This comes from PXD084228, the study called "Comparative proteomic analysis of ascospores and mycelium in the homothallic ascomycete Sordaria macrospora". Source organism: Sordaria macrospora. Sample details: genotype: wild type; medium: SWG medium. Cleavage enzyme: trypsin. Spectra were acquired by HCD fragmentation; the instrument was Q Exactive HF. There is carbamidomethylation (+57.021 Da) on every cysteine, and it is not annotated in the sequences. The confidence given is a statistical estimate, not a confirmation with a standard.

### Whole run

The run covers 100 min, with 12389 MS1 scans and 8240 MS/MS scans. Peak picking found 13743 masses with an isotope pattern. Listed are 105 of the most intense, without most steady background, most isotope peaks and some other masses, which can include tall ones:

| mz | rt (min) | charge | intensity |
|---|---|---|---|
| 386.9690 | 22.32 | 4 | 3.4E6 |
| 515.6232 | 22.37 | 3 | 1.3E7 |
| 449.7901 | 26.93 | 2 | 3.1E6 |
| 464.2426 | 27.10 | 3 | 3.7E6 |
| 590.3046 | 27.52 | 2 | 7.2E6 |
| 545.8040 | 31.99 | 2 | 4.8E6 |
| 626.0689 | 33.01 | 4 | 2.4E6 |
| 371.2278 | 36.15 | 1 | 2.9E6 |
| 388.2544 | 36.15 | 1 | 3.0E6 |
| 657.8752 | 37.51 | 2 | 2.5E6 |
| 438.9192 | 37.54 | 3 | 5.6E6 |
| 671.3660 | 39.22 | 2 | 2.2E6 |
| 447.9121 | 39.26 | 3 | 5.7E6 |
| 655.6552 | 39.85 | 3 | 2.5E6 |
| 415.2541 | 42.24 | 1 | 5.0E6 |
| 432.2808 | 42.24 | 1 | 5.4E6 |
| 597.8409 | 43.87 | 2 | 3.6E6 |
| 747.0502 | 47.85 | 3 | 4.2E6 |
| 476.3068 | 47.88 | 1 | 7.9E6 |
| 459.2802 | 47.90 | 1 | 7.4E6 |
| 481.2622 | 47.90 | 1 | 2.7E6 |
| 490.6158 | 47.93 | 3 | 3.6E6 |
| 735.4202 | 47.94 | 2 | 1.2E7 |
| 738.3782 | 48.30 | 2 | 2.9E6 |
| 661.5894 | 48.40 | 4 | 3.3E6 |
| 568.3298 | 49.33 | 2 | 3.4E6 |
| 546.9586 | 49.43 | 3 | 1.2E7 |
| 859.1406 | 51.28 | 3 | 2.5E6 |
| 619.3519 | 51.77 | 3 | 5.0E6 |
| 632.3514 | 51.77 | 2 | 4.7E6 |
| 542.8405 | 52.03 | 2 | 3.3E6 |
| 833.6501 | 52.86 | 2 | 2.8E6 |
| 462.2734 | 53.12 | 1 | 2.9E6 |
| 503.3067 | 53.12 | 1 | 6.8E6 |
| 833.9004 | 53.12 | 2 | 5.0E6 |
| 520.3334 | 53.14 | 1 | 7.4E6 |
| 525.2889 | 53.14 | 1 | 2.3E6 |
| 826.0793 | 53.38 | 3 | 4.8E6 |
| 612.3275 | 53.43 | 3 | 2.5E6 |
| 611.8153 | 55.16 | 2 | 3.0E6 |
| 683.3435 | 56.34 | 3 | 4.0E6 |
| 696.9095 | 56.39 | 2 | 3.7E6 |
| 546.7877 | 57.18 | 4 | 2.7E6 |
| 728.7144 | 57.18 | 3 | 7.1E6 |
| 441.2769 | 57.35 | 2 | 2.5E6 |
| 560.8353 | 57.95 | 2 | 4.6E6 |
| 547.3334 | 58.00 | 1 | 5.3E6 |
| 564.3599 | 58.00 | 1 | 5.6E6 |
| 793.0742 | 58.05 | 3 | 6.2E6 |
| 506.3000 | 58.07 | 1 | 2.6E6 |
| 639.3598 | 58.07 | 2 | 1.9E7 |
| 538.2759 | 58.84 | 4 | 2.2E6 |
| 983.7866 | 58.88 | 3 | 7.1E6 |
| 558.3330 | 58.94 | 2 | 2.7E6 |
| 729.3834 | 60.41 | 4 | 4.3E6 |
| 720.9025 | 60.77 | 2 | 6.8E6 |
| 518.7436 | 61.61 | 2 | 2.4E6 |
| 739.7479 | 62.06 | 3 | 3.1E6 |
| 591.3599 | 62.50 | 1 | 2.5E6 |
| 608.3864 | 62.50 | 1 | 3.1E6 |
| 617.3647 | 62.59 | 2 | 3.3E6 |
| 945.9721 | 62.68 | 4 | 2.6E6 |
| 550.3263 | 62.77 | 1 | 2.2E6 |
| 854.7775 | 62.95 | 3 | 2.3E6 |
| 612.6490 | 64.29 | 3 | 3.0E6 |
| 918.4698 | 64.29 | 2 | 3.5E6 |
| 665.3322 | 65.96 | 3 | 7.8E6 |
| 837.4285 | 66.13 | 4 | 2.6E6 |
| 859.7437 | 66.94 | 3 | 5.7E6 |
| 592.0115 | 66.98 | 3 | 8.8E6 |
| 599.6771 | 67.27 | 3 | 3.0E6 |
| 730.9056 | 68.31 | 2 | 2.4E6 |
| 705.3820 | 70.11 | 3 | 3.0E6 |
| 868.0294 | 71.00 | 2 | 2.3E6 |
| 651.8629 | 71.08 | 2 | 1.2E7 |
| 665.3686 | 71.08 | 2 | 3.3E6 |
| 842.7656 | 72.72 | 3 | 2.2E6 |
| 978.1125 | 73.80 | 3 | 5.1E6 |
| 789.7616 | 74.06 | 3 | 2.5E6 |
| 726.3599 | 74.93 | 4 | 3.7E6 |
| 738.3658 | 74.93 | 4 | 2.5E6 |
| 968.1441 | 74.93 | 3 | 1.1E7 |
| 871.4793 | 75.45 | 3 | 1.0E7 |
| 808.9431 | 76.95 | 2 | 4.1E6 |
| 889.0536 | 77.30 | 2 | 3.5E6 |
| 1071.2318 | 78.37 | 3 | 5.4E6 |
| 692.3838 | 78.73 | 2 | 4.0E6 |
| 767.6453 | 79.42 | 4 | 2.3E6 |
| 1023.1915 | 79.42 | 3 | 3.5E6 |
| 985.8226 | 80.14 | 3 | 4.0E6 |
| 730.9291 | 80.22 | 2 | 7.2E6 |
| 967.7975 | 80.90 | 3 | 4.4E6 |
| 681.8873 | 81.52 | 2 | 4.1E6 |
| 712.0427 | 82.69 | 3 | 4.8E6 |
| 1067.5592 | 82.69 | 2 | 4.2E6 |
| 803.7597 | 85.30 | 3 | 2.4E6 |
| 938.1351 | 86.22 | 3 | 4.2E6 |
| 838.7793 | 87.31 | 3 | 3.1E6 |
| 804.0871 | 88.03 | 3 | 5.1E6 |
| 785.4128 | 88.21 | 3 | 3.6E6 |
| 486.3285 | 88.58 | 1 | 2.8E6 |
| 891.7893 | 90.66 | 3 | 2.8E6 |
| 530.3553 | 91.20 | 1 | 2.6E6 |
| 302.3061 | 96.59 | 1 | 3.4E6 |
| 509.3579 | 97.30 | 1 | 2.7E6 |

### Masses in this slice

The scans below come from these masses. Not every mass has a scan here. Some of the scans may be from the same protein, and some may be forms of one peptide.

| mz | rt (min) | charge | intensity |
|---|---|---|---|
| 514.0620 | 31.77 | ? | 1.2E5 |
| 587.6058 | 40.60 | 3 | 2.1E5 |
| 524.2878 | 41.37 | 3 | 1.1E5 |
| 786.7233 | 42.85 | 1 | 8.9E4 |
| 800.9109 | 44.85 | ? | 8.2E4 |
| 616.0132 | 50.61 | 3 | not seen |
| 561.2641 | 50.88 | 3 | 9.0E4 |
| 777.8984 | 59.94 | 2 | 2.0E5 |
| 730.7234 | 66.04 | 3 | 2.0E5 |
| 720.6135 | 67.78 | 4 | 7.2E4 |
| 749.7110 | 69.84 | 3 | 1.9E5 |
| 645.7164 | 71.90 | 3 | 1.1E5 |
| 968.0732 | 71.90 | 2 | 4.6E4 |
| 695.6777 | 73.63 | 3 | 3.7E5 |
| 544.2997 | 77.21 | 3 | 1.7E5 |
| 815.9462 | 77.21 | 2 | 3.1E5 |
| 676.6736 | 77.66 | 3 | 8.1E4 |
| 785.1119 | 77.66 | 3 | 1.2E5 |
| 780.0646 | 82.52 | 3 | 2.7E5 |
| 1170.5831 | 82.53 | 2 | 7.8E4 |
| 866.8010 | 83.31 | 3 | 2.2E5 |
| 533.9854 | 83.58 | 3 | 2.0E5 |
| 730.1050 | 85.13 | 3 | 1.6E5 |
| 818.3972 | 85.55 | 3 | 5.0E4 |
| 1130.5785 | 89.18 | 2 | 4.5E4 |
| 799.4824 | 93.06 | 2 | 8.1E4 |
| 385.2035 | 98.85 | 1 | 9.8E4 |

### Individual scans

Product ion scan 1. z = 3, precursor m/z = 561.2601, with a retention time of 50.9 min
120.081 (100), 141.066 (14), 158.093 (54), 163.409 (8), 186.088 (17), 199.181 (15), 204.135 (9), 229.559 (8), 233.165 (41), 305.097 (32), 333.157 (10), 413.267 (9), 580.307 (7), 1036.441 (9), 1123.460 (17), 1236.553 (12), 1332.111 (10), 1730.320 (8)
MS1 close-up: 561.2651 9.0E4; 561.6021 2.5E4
Marked peaks: imm F (120.081), a2 (158.093), b2 (186.088), y2 (204.135), b3 (333.157), y8 (1036.441), y9 (1123.460), y10 (1236.553)
Proposed peptides:
1) NAFIISSDFCHWGK: 90%
Protein: MEMO1 protein (SMACR_07390, A0A8S8ZME7)

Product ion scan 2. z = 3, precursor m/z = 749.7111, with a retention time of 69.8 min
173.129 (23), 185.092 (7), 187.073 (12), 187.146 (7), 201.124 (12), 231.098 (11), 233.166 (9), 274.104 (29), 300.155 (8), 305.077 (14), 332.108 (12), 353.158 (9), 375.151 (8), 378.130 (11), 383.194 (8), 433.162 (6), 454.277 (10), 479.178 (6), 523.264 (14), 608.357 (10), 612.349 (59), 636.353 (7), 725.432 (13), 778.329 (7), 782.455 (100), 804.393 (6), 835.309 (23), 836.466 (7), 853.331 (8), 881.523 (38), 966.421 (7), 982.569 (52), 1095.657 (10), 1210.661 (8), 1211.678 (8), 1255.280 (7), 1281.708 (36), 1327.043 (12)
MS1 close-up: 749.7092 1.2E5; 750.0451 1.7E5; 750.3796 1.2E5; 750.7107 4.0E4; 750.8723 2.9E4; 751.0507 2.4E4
Marked peaks: TV-CO internal (173.129), GE internal (187.073), TV internal (201.124), ET internal (231.098), b3 (274.104), IAD internal (300.155), TDD internal (332.108), GTGH internal (353.158), b4 (375.151), DDF internal (378.130), y4 (454.277), TDDF internal (479.178), y6 (612.349), y7 (725.432), y8 (782.455), b8-H2O (835.309), b8 (853.331), y9 (881.523), b9 (966.421), y10 (982.569), y11 (1095.657), y13 (1281.708)
Proposed peptides:
1) SGETTDDFIADLTVGLGTGHIK: 99%
Protein: Enolase (SMACR_06842, A0A8S8ZMS1)

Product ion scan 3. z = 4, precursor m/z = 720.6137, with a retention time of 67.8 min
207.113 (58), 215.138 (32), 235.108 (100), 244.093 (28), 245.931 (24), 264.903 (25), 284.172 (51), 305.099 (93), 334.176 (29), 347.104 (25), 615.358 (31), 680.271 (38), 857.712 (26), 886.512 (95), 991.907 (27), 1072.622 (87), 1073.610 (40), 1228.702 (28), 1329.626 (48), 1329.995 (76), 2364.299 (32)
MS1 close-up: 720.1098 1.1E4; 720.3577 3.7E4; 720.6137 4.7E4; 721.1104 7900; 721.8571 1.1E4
Marked peaks: a2 (207.113), TI internal (215.138), b2 (235.108), DAG internal (244.093), y2 (284.172), b3 (334.176), ACD internal (347.104), y5 (615.358), b6 (680.271), y8 (886.512), y10 (1072.622), y12 (1228.702)
Proposed peptides:
1) YAVACDPIDGSSNLDAGVSVGTIFAIHK with an M+2 precursor: 85%
Protein: Fructose-1,6-bisphosphatase (SMACR_03433, A0A8S8ZIH3)

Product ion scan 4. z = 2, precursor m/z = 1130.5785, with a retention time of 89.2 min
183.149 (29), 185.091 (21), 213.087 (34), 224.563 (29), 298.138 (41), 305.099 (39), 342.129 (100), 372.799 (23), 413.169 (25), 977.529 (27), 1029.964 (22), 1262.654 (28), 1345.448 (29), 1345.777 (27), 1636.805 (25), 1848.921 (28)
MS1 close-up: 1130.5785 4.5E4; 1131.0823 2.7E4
Marked peaks: a2 (185.091), b2 (213.087), PEA internal (298.138), b3 (342.129), b4 (413.169), y9 (977.529), y12 (1262.654)
Proposed peptides:
1) DPEAPIFQVADVGLVGDLFEK with an M+1 precursor: 75%
2) DPEAPIFQ(deam)VADVGLVGDLFEK: 15%
Protein: Probable electron transfer flavoprotein subunit alpha (SMACR_01843, A0A8S9A3W1)

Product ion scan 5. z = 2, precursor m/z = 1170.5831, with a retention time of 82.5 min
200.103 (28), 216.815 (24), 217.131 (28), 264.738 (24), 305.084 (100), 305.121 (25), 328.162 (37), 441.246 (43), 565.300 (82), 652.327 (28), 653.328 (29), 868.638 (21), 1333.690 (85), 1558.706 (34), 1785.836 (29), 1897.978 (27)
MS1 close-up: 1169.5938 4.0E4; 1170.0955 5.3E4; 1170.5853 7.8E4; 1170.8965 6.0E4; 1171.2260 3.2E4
Marked peaks: b3 (200.103), b4 (328.162), b5 (441.246), y5 (565.300), y6 (652.327), y6 isotope (653.328), y16 (1785.836)
Proposed peptides:
1) AGAQIIQ(deam)VFDSWAGELSPSSFK with an M+1 precursor: 90%
Protein: Uroporphyrinogen decarboxylase (SMACR_04821, A0A8S8ZYJ6)

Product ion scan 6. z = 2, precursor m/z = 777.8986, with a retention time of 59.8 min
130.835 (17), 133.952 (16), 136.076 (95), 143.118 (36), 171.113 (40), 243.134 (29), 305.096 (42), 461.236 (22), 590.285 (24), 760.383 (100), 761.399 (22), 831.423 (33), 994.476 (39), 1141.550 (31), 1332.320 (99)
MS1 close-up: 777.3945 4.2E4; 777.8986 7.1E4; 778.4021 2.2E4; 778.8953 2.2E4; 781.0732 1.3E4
Marked peaks: imm Y (136.076), a2 (143.118), b2 (171.113), IE internal (243.134), y4 (461.236), y5 (590.285), y7 (760.383), y8 (831.423), y9 (994.476), y10 (1141.550)
Proposed peptides:
1) GLIEFYAGLEQGEK with an M+1 precursor: 99%
Protein: NAD(P)-binding protein (SMACR_03815, A0A8S8ZHM1)

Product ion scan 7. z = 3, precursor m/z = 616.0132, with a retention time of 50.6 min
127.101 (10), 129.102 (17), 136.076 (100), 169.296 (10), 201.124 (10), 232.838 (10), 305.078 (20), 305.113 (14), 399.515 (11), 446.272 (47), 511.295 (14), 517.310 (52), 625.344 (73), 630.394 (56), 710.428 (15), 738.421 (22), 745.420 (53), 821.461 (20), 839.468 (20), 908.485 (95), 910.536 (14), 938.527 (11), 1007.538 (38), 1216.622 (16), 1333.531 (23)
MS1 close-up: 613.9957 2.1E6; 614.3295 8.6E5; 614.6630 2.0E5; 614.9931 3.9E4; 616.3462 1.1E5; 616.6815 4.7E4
Marked peaks: imm Y (136.076), TV internal (201.124), y4 (446.272), b5 (511.295), y5 (517.310), b6 (625.344), y6 (630.394), a7 (710.428), b7 (738.421), y7 (745.420), b8-H2O (821.461), b8 (839.468), y8 (908.485), b9 (938.527), y9 (1007.538), b11 (1216.622)
Proposed peptides:
1) SRVPANLTVYDIAGLTR: 99%
Protein: Obg-like ATPase 1 (SMACR_04940, A0A8S8ZFH1)

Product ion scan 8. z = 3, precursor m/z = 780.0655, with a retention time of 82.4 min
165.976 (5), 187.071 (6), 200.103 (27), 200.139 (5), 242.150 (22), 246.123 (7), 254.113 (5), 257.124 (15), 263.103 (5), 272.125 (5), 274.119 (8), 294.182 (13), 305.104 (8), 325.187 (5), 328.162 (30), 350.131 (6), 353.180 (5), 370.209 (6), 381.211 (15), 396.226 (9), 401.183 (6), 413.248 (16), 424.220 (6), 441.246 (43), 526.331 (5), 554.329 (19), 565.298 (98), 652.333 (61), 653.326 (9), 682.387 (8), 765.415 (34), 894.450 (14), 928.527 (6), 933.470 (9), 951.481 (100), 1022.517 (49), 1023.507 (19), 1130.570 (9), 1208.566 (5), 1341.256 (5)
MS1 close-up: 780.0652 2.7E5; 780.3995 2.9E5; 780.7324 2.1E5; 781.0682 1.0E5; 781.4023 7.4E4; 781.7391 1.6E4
Marked peaks: GE internal (187.071), b3 (200.103), QI internal (242.150), SW-CO internal (246.123), SPS-H2O internal (254.113), GAQ internal (257.124), FD internal (263.103), SPS internal (272.125), SW internal (274.119), y2 (294.182), b4 (328.162), GAQI internal (370.209), y3 (381.211), a5 (413.248), b5-NH3 (424.220), b5 (441.246), a6 (526.331), b6 (554.329), y5 (565.298), y6 (652.333), b7 (682.387), y7 (765.415), y8 (894.450), b9 (928.527), y9-H2O (933.470), y9 (951.481), y10 (1022.517)
Proposed peptides:
1) AGAQIIQVFDSWAGELSPSSFK: 99%
Protein: Uroporphyrinogen decarboxylase (SMACR_04821, A0A8S8ZYJ6)

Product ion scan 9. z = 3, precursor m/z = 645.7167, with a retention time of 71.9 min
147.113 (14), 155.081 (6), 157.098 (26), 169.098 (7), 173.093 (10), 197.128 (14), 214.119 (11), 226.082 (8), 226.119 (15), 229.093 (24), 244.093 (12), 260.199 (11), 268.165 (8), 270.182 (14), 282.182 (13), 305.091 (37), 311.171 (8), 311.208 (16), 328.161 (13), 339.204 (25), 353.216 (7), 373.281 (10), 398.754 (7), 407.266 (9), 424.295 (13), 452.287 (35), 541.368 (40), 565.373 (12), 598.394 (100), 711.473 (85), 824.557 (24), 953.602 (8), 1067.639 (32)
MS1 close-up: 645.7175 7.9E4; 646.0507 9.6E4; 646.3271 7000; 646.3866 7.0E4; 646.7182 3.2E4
Marked peaks: y1 (147.113), GP internal (155.081), b2 (157.098), PA internal (169.098), TA internal (173.093), VN internal (214.119), NE-H2O internal (226.082), GPA internal (226.119), NN internal (229.093), NE internal (244.093), y2 (260.199), IGP internal (268.165), b3 (270.182), PAL internal (282.182), VNN internal (328.161), IGPA internal (339.204), b4-H2O (353.216), y3 (373.281), y5 (541.368), y6 (598.394), y7 (711.473), y8 (824.557), y9 (953.602), y10 (1067.639)
Proposed peptides:
1) GVLTAVNNVNEIIGPALIK: 99%
Protein: Enolase (SMACR_06842, A0A8S8ZMS1)

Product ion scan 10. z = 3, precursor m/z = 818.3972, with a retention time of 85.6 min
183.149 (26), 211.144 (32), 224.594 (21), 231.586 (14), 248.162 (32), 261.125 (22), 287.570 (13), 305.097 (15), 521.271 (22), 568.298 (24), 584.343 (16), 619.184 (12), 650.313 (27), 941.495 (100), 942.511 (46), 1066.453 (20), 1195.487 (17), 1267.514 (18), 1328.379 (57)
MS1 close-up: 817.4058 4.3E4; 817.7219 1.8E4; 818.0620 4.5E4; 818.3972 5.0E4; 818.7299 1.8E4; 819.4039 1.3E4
Marked peaks: PI-CO internal (183.149), PI internal (211.144), y2 (248.162), b2 (261.125), y4 (521.271), PLLED internal (568.298), b5 (584.343), y5 (650.313), b8 (941.495), y8 (1066.453), y9 (1195.487)
Proposed peptides:
1) YPIPLLEDPFAEDDWESWTK with an M+2 precursor: 90%
Protein: Enolase (SMACR_06842, A0A8S8ZMS1)

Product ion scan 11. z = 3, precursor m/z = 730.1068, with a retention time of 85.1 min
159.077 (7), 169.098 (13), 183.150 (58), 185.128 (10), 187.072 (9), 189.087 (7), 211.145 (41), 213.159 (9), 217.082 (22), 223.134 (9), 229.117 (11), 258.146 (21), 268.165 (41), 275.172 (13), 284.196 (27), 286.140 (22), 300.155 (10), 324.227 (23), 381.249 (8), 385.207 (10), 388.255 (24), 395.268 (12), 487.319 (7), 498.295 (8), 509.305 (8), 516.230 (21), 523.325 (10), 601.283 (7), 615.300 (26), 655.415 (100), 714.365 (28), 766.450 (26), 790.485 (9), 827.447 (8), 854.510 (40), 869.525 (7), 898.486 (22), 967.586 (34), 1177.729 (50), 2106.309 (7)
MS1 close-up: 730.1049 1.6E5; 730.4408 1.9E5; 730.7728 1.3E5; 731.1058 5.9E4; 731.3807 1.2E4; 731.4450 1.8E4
Marked peaks: DA-CO internal (159.077), PA internal (169.098), LP-CO internal (183.150), IA internal (185.128), DA internal (187.072), a2 (189.087), LP internal (211.145), VI internal (213.159), b2 (217.082), DI internal (229.117), y2-NH3 (258.146), PAV internal (268.165), y2 (275.172), VIA internal (284.196), DAV internal (286.140), IDA internal (300.155), LPI internal (324.227), PAVI internal (381.249), DAVV internal (385.207), y3 (388.255), IALP internal (395.268), y4 (487.319), PAVIQ internal (509.305), b5 (516.230), PILAQ internal (523.325), b6 (615.300), y6 (655.415), b7 (714.365), y7-NH3 (766.450), b8 (827.447), y8 (854.510), b9 (898.486), y9 (967.586), y11 (1177.729)
Proposed peptides:
1) TDIDAVVIALPILAQPAVIQK: 99%
Protein: NAD(P)-binding protein (SMACR_03815, A0A8S8ZHM1)

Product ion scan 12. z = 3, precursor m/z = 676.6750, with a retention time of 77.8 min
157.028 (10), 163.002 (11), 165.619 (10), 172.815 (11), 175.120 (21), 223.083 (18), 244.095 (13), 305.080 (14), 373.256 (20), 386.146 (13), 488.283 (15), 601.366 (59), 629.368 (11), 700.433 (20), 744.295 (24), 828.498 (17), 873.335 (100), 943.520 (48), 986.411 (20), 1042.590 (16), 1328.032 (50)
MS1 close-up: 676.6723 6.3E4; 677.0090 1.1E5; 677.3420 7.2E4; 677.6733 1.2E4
Marked peaks: y1 (175.120), b2 (223.083), DQ internal (244.095), y3 (373.256), b3 (386.146), y4 (488.283), y5 (601.366), y6 (700.433), b7 (744.295), y7 (828.498), b8 (873.335), y8 (943.520), y9 (1042.590)
Proposed peptides:
1) (fo)-GHYTEGAELVDQVLDVVR: 85%
Protein: Tubulin beta chain (SMACR_00640, A0A8S8ZB69)

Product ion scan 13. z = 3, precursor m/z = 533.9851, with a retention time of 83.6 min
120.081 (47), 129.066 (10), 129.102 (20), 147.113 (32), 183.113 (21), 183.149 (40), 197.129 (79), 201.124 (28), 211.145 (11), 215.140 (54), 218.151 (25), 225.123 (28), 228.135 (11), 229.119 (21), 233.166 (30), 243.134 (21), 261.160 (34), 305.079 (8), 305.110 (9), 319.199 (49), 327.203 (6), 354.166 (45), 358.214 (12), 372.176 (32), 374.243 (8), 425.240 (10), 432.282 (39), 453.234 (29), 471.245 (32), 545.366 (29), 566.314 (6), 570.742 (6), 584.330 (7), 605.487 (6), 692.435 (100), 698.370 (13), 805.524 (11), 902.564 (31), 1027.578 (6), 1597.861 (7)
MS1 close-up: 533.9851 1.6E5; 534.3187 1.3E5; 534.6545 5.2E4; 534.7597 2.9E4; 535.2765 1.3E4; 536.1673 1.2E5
Marked peaks: imm F (120.081), y1-H2O (129.102), y1 (147.113), PL-CO internal (183.149), y2-NH3 (201.124), PL internal (211.145), a2 (215.140), y2 (218.151), b2-H2O (225.123), IN internal (228.135), EV internal (229.119), LF-CO internal (233.166), b2 (243.134), LF internal (261.160), y3 (319.199), VIN internal (327.203), b3-H2O (354.166), PLF internal (358.214), b3 (372.176), LFL internal (374.243), y4 (432.282), b4-H2O (453.234), b4 (471.245), y5 (545.366), b5-H2O (566.314), b5 (584.330), y6 (692.435), b6 (698.370), y7 (805.524), y8 (902.564)
Proposed peptides:
1) EIEVINPLFLLTAK: 99%
Protein: Obg-like ATPase 1 (SMACR_04940, A0A8S8ZFH1)

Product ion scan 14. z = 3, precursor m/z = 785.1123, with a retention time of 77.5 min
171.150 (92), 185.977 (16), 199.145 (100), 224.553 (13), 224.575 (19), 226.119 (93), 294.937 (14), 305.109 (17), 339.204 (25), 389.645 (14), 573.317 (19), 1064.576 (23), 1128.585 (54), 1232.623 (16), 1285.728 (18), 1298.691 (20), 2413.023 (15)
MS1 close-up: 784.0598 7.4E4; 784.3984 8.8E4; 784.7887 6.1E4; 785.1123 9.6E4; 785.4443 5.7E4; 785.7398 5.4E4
Marked peaks: a2 (171.150), b2 (199.145), PQ internal (226.119), PQL internal (339.204), y11 (1128.585), y13 (1298.691)
Proposed peptides:
1) VVAPQLYLAVGISGAIQHLAGM(ox)K with an M+1 precursor: 60%
Protein: Probable electron transfer flavoprotein subunit alpha (SMACR_01843, A0A8S9A3W1), if the peptide is right

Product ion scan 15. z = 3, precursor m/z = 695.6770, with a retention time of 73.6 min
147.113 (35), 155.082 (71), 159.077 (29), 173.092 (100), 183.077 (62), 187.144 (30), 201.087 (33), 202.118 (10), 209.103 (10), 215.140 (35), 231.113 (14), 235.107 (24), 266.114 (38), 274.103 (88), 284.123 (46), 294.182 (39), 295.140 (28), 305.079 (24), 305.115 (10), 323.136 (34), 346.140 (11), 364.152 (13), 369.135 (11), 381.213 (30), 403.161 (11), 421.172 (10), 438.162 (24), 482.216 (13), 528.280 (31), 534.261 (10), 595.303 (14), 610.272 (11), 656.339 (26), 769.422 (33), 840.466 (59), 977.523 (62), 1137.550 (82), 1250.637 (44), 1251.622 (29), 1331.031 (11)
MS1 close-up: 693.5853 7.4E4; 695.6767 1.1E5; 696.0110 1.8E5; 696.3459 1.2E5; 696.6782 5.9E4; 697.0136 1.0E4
Marked peaks: y1 (147.113), TG internal (159.077), a2 (173.092), b2-H2O (183.077), TL-CO internal (187.144), b2 (201.087), HA internal (209.103), TL internal (215.140), FS internal (235.107), TGD internal (274.103), b3-H2O (284.123), y2 (294.182), DFT-H2O internal (346.140), DFT internal (364.152), CHA internal (369.135), y3 (381.213), TGDF internal (421.172), LCHA internal (482.216), y4 (528.280), y15 3+ (595.303), y5 (656.339), y6 (769.422), y7 (840.466), y8 (977.523), y9 (1137.550), y10 (1250.637)
Proposed peptides:
1) EATGDFTLLCHALQFSFK: 99%
Protein: Fructose-1,6-bisphosphatase (SMACR_03433, A0A8S8ZIH3)

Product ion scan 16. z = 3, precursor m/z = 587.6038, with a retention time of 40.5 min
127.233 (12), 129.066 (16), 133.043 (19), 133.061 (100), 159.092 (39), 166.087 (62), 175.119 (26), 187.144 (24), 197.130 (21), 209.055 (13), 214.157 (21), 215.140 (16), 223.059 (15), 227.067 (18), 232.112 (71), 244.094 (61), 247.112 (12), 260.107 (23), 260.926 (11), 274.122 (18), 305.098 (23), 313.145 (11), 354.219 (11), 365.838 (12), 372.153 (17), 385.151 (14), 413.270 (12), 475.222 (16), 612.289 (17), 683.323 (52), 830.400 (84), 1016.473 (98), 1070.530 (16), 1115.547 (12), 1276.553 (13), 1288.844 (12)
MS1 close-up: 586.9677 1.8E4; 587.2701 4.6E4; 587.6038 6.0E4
Marked peaks: no ion series assigned
Proposed peptides: no reliable match

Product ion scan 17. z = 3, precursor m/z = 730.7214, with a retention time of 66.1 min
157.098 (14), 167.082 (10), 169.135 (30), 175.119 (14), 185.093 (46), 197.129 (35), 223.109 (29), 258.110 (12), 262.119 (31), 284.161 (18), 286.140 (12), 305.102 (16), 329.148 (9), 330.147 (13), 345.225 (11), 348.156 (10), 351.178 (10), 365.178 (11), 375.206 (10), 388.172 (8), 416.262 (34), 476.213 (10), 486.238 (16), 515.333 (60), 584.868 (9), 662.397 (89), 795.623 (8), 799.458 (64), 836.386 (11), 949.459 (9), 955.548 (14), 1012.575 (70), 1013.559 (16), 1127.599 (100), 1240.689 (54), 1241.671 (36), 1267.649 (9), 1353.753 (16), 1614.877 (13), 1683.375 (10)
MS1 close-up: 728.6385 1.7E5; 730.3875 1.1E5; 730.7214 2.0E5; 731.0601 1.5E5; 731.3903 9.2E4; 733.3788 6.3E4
Marked peaks: GV internal (157.098), PS-H2O internal (167.082), a2 (169.135), y1 (175.119), PS internal (185.093), b2 (197.129), GGF internal (262.119), b3 (284.161), LDG internal (286.140), DGGV internal (329.148), PSY-H2O internal (330.147), y3 (345.225), PSY internal (348.156), GGVH internal (351.178), GGFL internal (375.206), y4 (416.262), PSYQ internal (476.213), y5 (515.333), y6 (662.397), y7 (799.458), b8 (836.386), y9 (955.548), y10 (1012.575), y11 (1127.599), y12 (1240.689), y13 (1353.753), y16 (1614.877)
Proposed peptides:
1) VPSYQGGFLLDGGVHFVAGLR with an M+1 precursor: 98%
Protein: NAD(P)-binding protein (SMACR_03815, A0A8S8ZHM1)

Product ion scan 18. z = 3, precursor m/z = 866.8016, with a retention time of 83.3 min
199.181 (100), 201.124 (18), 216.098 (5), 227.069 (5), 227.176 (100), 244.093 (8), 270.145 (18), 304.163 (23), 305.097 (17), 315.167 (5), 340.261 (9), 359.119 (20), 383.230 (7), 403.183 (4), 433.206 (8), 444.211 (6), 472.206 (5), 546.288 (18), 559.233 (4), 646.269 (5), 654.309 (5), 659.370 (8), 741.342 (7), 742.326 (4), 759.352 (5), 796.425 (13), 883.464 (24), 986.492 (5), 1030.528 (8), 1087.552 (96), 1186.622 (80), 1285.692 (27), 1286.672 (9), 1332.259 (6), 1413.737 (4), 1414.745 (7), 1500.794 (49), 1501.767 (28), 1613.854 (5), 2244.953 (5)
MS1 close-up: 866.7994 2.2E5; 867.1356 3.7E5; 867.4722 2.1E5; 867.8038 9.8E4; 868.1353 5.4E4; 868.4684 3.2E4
Marked peaks: a2 (199.181), LS internal (201.124), SQ internal (216.098), b2 (227.176), DQ internal (244.093), y2 (304.163), SQV internal (315.167), b3 (340.261), DQD internal (359.119), SSLD internal (403.183), y3 (433.206), SLDQ internal (444.211), LDQD internal (472.206), y4 (546.288), y5 (659.370), y6 (796.425), y7 (883.464), y17 2+ (986.492), y8 (1030.528), y9 (1087.552), y10 (1186.622), y11 (1285.692), y12 (1413.737), y12 isotope (1414.745), y13 (1500.794), y14 (1613.854)
Proposed peptides:
1) LLLSSLDQDISQVVGFSHLLEER: 99%
Protein: NAD(P)-binding protein (SMACR_03815, A0A8S8ZHM1)

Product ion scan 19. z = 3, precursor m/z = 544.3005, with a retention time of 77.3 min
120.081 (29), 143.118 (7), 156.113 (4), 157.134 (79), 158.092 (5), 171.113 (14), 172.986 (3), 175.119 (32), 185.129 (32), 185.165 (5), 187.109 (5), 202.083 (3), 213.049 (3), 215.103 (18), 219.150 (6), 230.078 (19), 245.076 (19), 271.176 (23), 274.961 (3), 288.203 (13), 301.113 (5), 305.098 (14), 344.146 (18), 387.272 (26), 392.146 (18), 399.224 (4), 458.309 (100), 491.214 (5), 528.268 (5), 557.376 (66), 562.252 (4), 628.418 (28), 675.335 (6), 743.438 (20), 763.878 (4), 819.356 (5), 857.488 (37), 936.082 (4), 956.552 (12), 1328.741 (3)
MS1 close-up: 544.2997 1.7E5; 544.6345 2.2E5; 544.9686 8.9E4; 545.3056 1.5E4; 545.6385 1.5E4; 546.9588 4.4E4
Marked peaks: imm F (120.081), AV-CO internal (143.118), a2 (157.134), y1-NH3 (158.092), AV internal (171.113), y1 (175.119), b2 (185.129), VD-CO internal (187.109), ND-CO internal (202.083), VD internal (215.103), ND internal (230.078), DE internal (245.076), y2-NH3 (271.176), y2 (288.203), NDA internal (301.113), VDE internal (344.146), y3 (387.272), DEF internal (392.146), b4 (399.224), y4 (458.309), VDEF internal (491.214), b5 (528.268), y5 (557.376), y6 (628.418), b6 (675.335), y7 (743.438), y8 (857.488), y9 (956.552)
Proposed peptides:
1) AIVDEFVNDAVAVIR: 99%
Protein: Nitronate monooxygenase domain-containing protein (SMACR_01661, A0A8S9A171)

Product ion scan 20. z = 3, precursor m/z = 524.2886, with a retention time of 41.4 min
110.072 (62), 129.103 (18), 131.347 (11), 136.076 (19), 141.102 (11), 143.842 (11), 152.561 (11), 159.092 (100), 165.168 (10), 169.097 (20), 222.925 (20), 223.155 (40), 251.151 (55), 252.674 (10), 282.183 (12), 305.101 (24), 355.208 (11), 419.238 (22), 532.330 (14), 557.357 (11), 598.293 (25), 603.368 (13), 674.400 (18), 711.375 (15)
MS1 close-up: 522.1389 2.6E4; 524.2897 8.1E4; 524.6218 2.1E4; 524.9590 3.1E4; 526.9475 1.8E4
Marked peaks: imm H (110.072), y1-H2O (129.103), PA-CO internal (141.102), imm W (159.092), PA internal (169.097), a2 (223.155), b2 (251.151), LPA internal (282.183), y3 (355.208), b4 (419.238), b5 (532.330), y5 (598.293), b6 (603.368), b7 (674.400), y6 (711.375)
Proposed peptides:
1) HLPAIAAWINEHAK: 99%
Protein: Obg-like ATPase 1 (SMACR_04940, A0A8S8ZFH1)

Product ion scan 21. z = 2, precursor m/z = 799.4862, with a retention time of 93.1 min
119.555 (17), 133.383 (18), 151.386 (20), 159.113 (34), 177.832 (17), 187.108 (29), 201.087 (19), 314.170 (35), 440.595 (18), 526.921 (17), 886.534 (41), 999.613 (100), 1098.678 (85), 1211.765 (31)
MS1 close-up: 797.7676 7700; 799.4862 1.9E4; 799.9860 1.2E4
Marked peaks: a2 (159.113), b2 (187.108), AE internal (201.087), AEL internal (314.170), y8 (886.534), y9 (999.613), y10 (1098.678), y11 (1211.765)
Proposed peptides:
1) SVAELVIAEIITLAR: 90%
Protein: 2-oxoglutarate reductase (SMACR_04507, A0A8S8ZX46)

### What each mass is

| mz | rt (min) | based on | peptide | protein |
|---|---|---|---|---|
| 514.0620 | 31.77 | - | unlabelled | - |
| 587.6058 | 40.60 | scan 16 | unlabelled | - |
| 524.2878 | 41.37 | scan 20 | HLPAIAAWINEHAK | Obg-like ATPase 1 (A0A8S8ZFH1) |
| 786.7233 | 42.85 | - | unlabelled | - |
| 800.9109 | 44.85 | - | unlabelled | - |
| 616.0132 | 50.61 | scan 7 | SRVPANLTVYDIAGLTR | Obg-like ATPase 1 (A0A8S8ZFH1) |
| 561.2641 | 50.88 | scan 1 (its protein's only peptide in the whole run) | NAFIISSDFCHWGK | MEMO1 protein (A0A8S8ZME7) (rests on one peptide) |
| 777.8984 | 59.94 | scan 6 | GLIEFYAGLEQGEK with an M+1 precursor | NAD(P)-binding protein (A0A8S8ZHM1) |
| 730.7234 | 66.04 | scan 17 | VPSYQGGFLLDGGVHFVAGLR with an M+1 precursor | NAD(P)-binding protein (A0A8S8ZHM1) |
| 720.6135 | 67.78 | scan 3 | YAVACDPIDGSSNLDAGVSVGTIFAIHK with an M+2 precursor | Fructose-1,6-bisphosphatase (A0A8S8ZIH3) |
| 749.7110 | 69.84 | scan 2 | SGETTDDFIADLTVGLGTGHIK | Enolase (A0A8S8ZMS1) |
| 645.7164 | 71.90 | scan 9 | GVLTAVNNVNEIIGPALIK | Enolase (A0A8S8ZMS1) |
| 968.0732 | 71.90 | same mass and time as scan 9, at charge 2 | GVLTAVNNVNEIIGPALIK | Enolase (A0A8S8ZMS1) |
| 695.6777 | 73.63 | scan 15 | EATGDFTLLCHALQFSFK | Fructose-1,6-bisphosphatase (A0A8S8ZIH3) |
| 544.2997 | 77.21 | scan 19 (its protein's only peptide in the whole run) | AIVDEFVNDAVAVIR | Nitronate monooxygenase domain-containing protein (A0A8S9A171) (rests on one peptide) |
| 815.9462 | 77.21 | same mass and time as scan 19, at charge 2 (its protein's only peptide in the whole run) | AIVDEFVNDAVAVIR | Nitronate monooxygenase domain-containing protein (A0A8S9A171) (rests on one peptide) |
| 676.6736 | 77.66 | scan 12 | (fo)-GHYTEGAELVDQVLDVVR | Tubulin beta chain (A0A8S8ZB69) |
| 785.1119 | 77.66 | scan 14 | VVAPQLYLAVGISGAIQHLAGM(ox)K with an M+1 precursor (uncertain) | Probable electron transfer flavoprotein subunit alpha (A0A8S9A3W1), if the peptide is right |
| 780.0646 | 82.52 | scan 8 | AGAQIIQVFDSWAGELSPSSFK | Uroporphyrinogen decarboxylase (A0A8S8ZYJ6) |
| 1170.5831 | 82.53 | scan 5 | AGAQIIQ(deam)VFDSWAGELSPSSFK with an M+1 precursor | Uroporphyrinogen decarboxylase (A0A8S8ZYJ6) |
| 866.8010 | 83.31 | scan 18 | LLLSSLDQDISQVVGFSHLLEER | NAD(P)-binding protein (A0A8S8ZHM1) |
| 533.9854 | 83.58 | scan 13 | EIEVINPLFLLTAK | Obg-like ATPase 1 (A0A8S8ZFH1) |
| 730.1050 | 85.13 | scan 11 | TDIDAVVIALPILAQPAVIQK | NAD(P)-binding protein (A0A8S8ZHM1) |
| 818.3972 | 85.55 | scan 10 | YPIPLLEDPFAEDDWESWTK with an M+2 precursor | Enolase (A0A8S8ZMS1) |
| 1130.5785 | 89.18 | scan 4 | DPEAPIFQVADVGLVGDLFEK with an M+1 precursor (uncertain) | Probable electron transfer flavoprotein subunit alpha (A0A8S9A3W1) |
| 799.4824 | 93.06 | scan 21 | SVAELVIAEIITLAR | 2-oxoglutarate reductase (A0A8S8ZX46) |
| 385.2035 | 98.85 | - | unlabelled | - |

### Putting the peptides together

- Scans 2, 9 and 10: 3 peptides of Enolase (SMACR_06842, A0A8S8ZMS1). These scans cover residues 60-78, 284-303 and 370-391 of its 436 residues.
- Scans 3 and 15: 2 peptides of Fructose-1,6-bisphosphatase (SMACR_03433, A0A8S8ZIH3). These scans cover residues 38-55 and 126-153 of its 351 residues.
- Scans 6, 11, 17 and 18: 4 peptides of NAD(P)-binding protein (SMACR_03815, A0A8S8ZHM1). These scans cover residues 80-100, 123-136 and 192-235 of its 355 residues.
- Scans 7, 13 and 20: 3 peptides of Obg-like ATPase 1 (SMACR_04940, A0A8S8ZFH1). These scans cover residues 288-304, 418-431 and 451-464 of its 602 residues.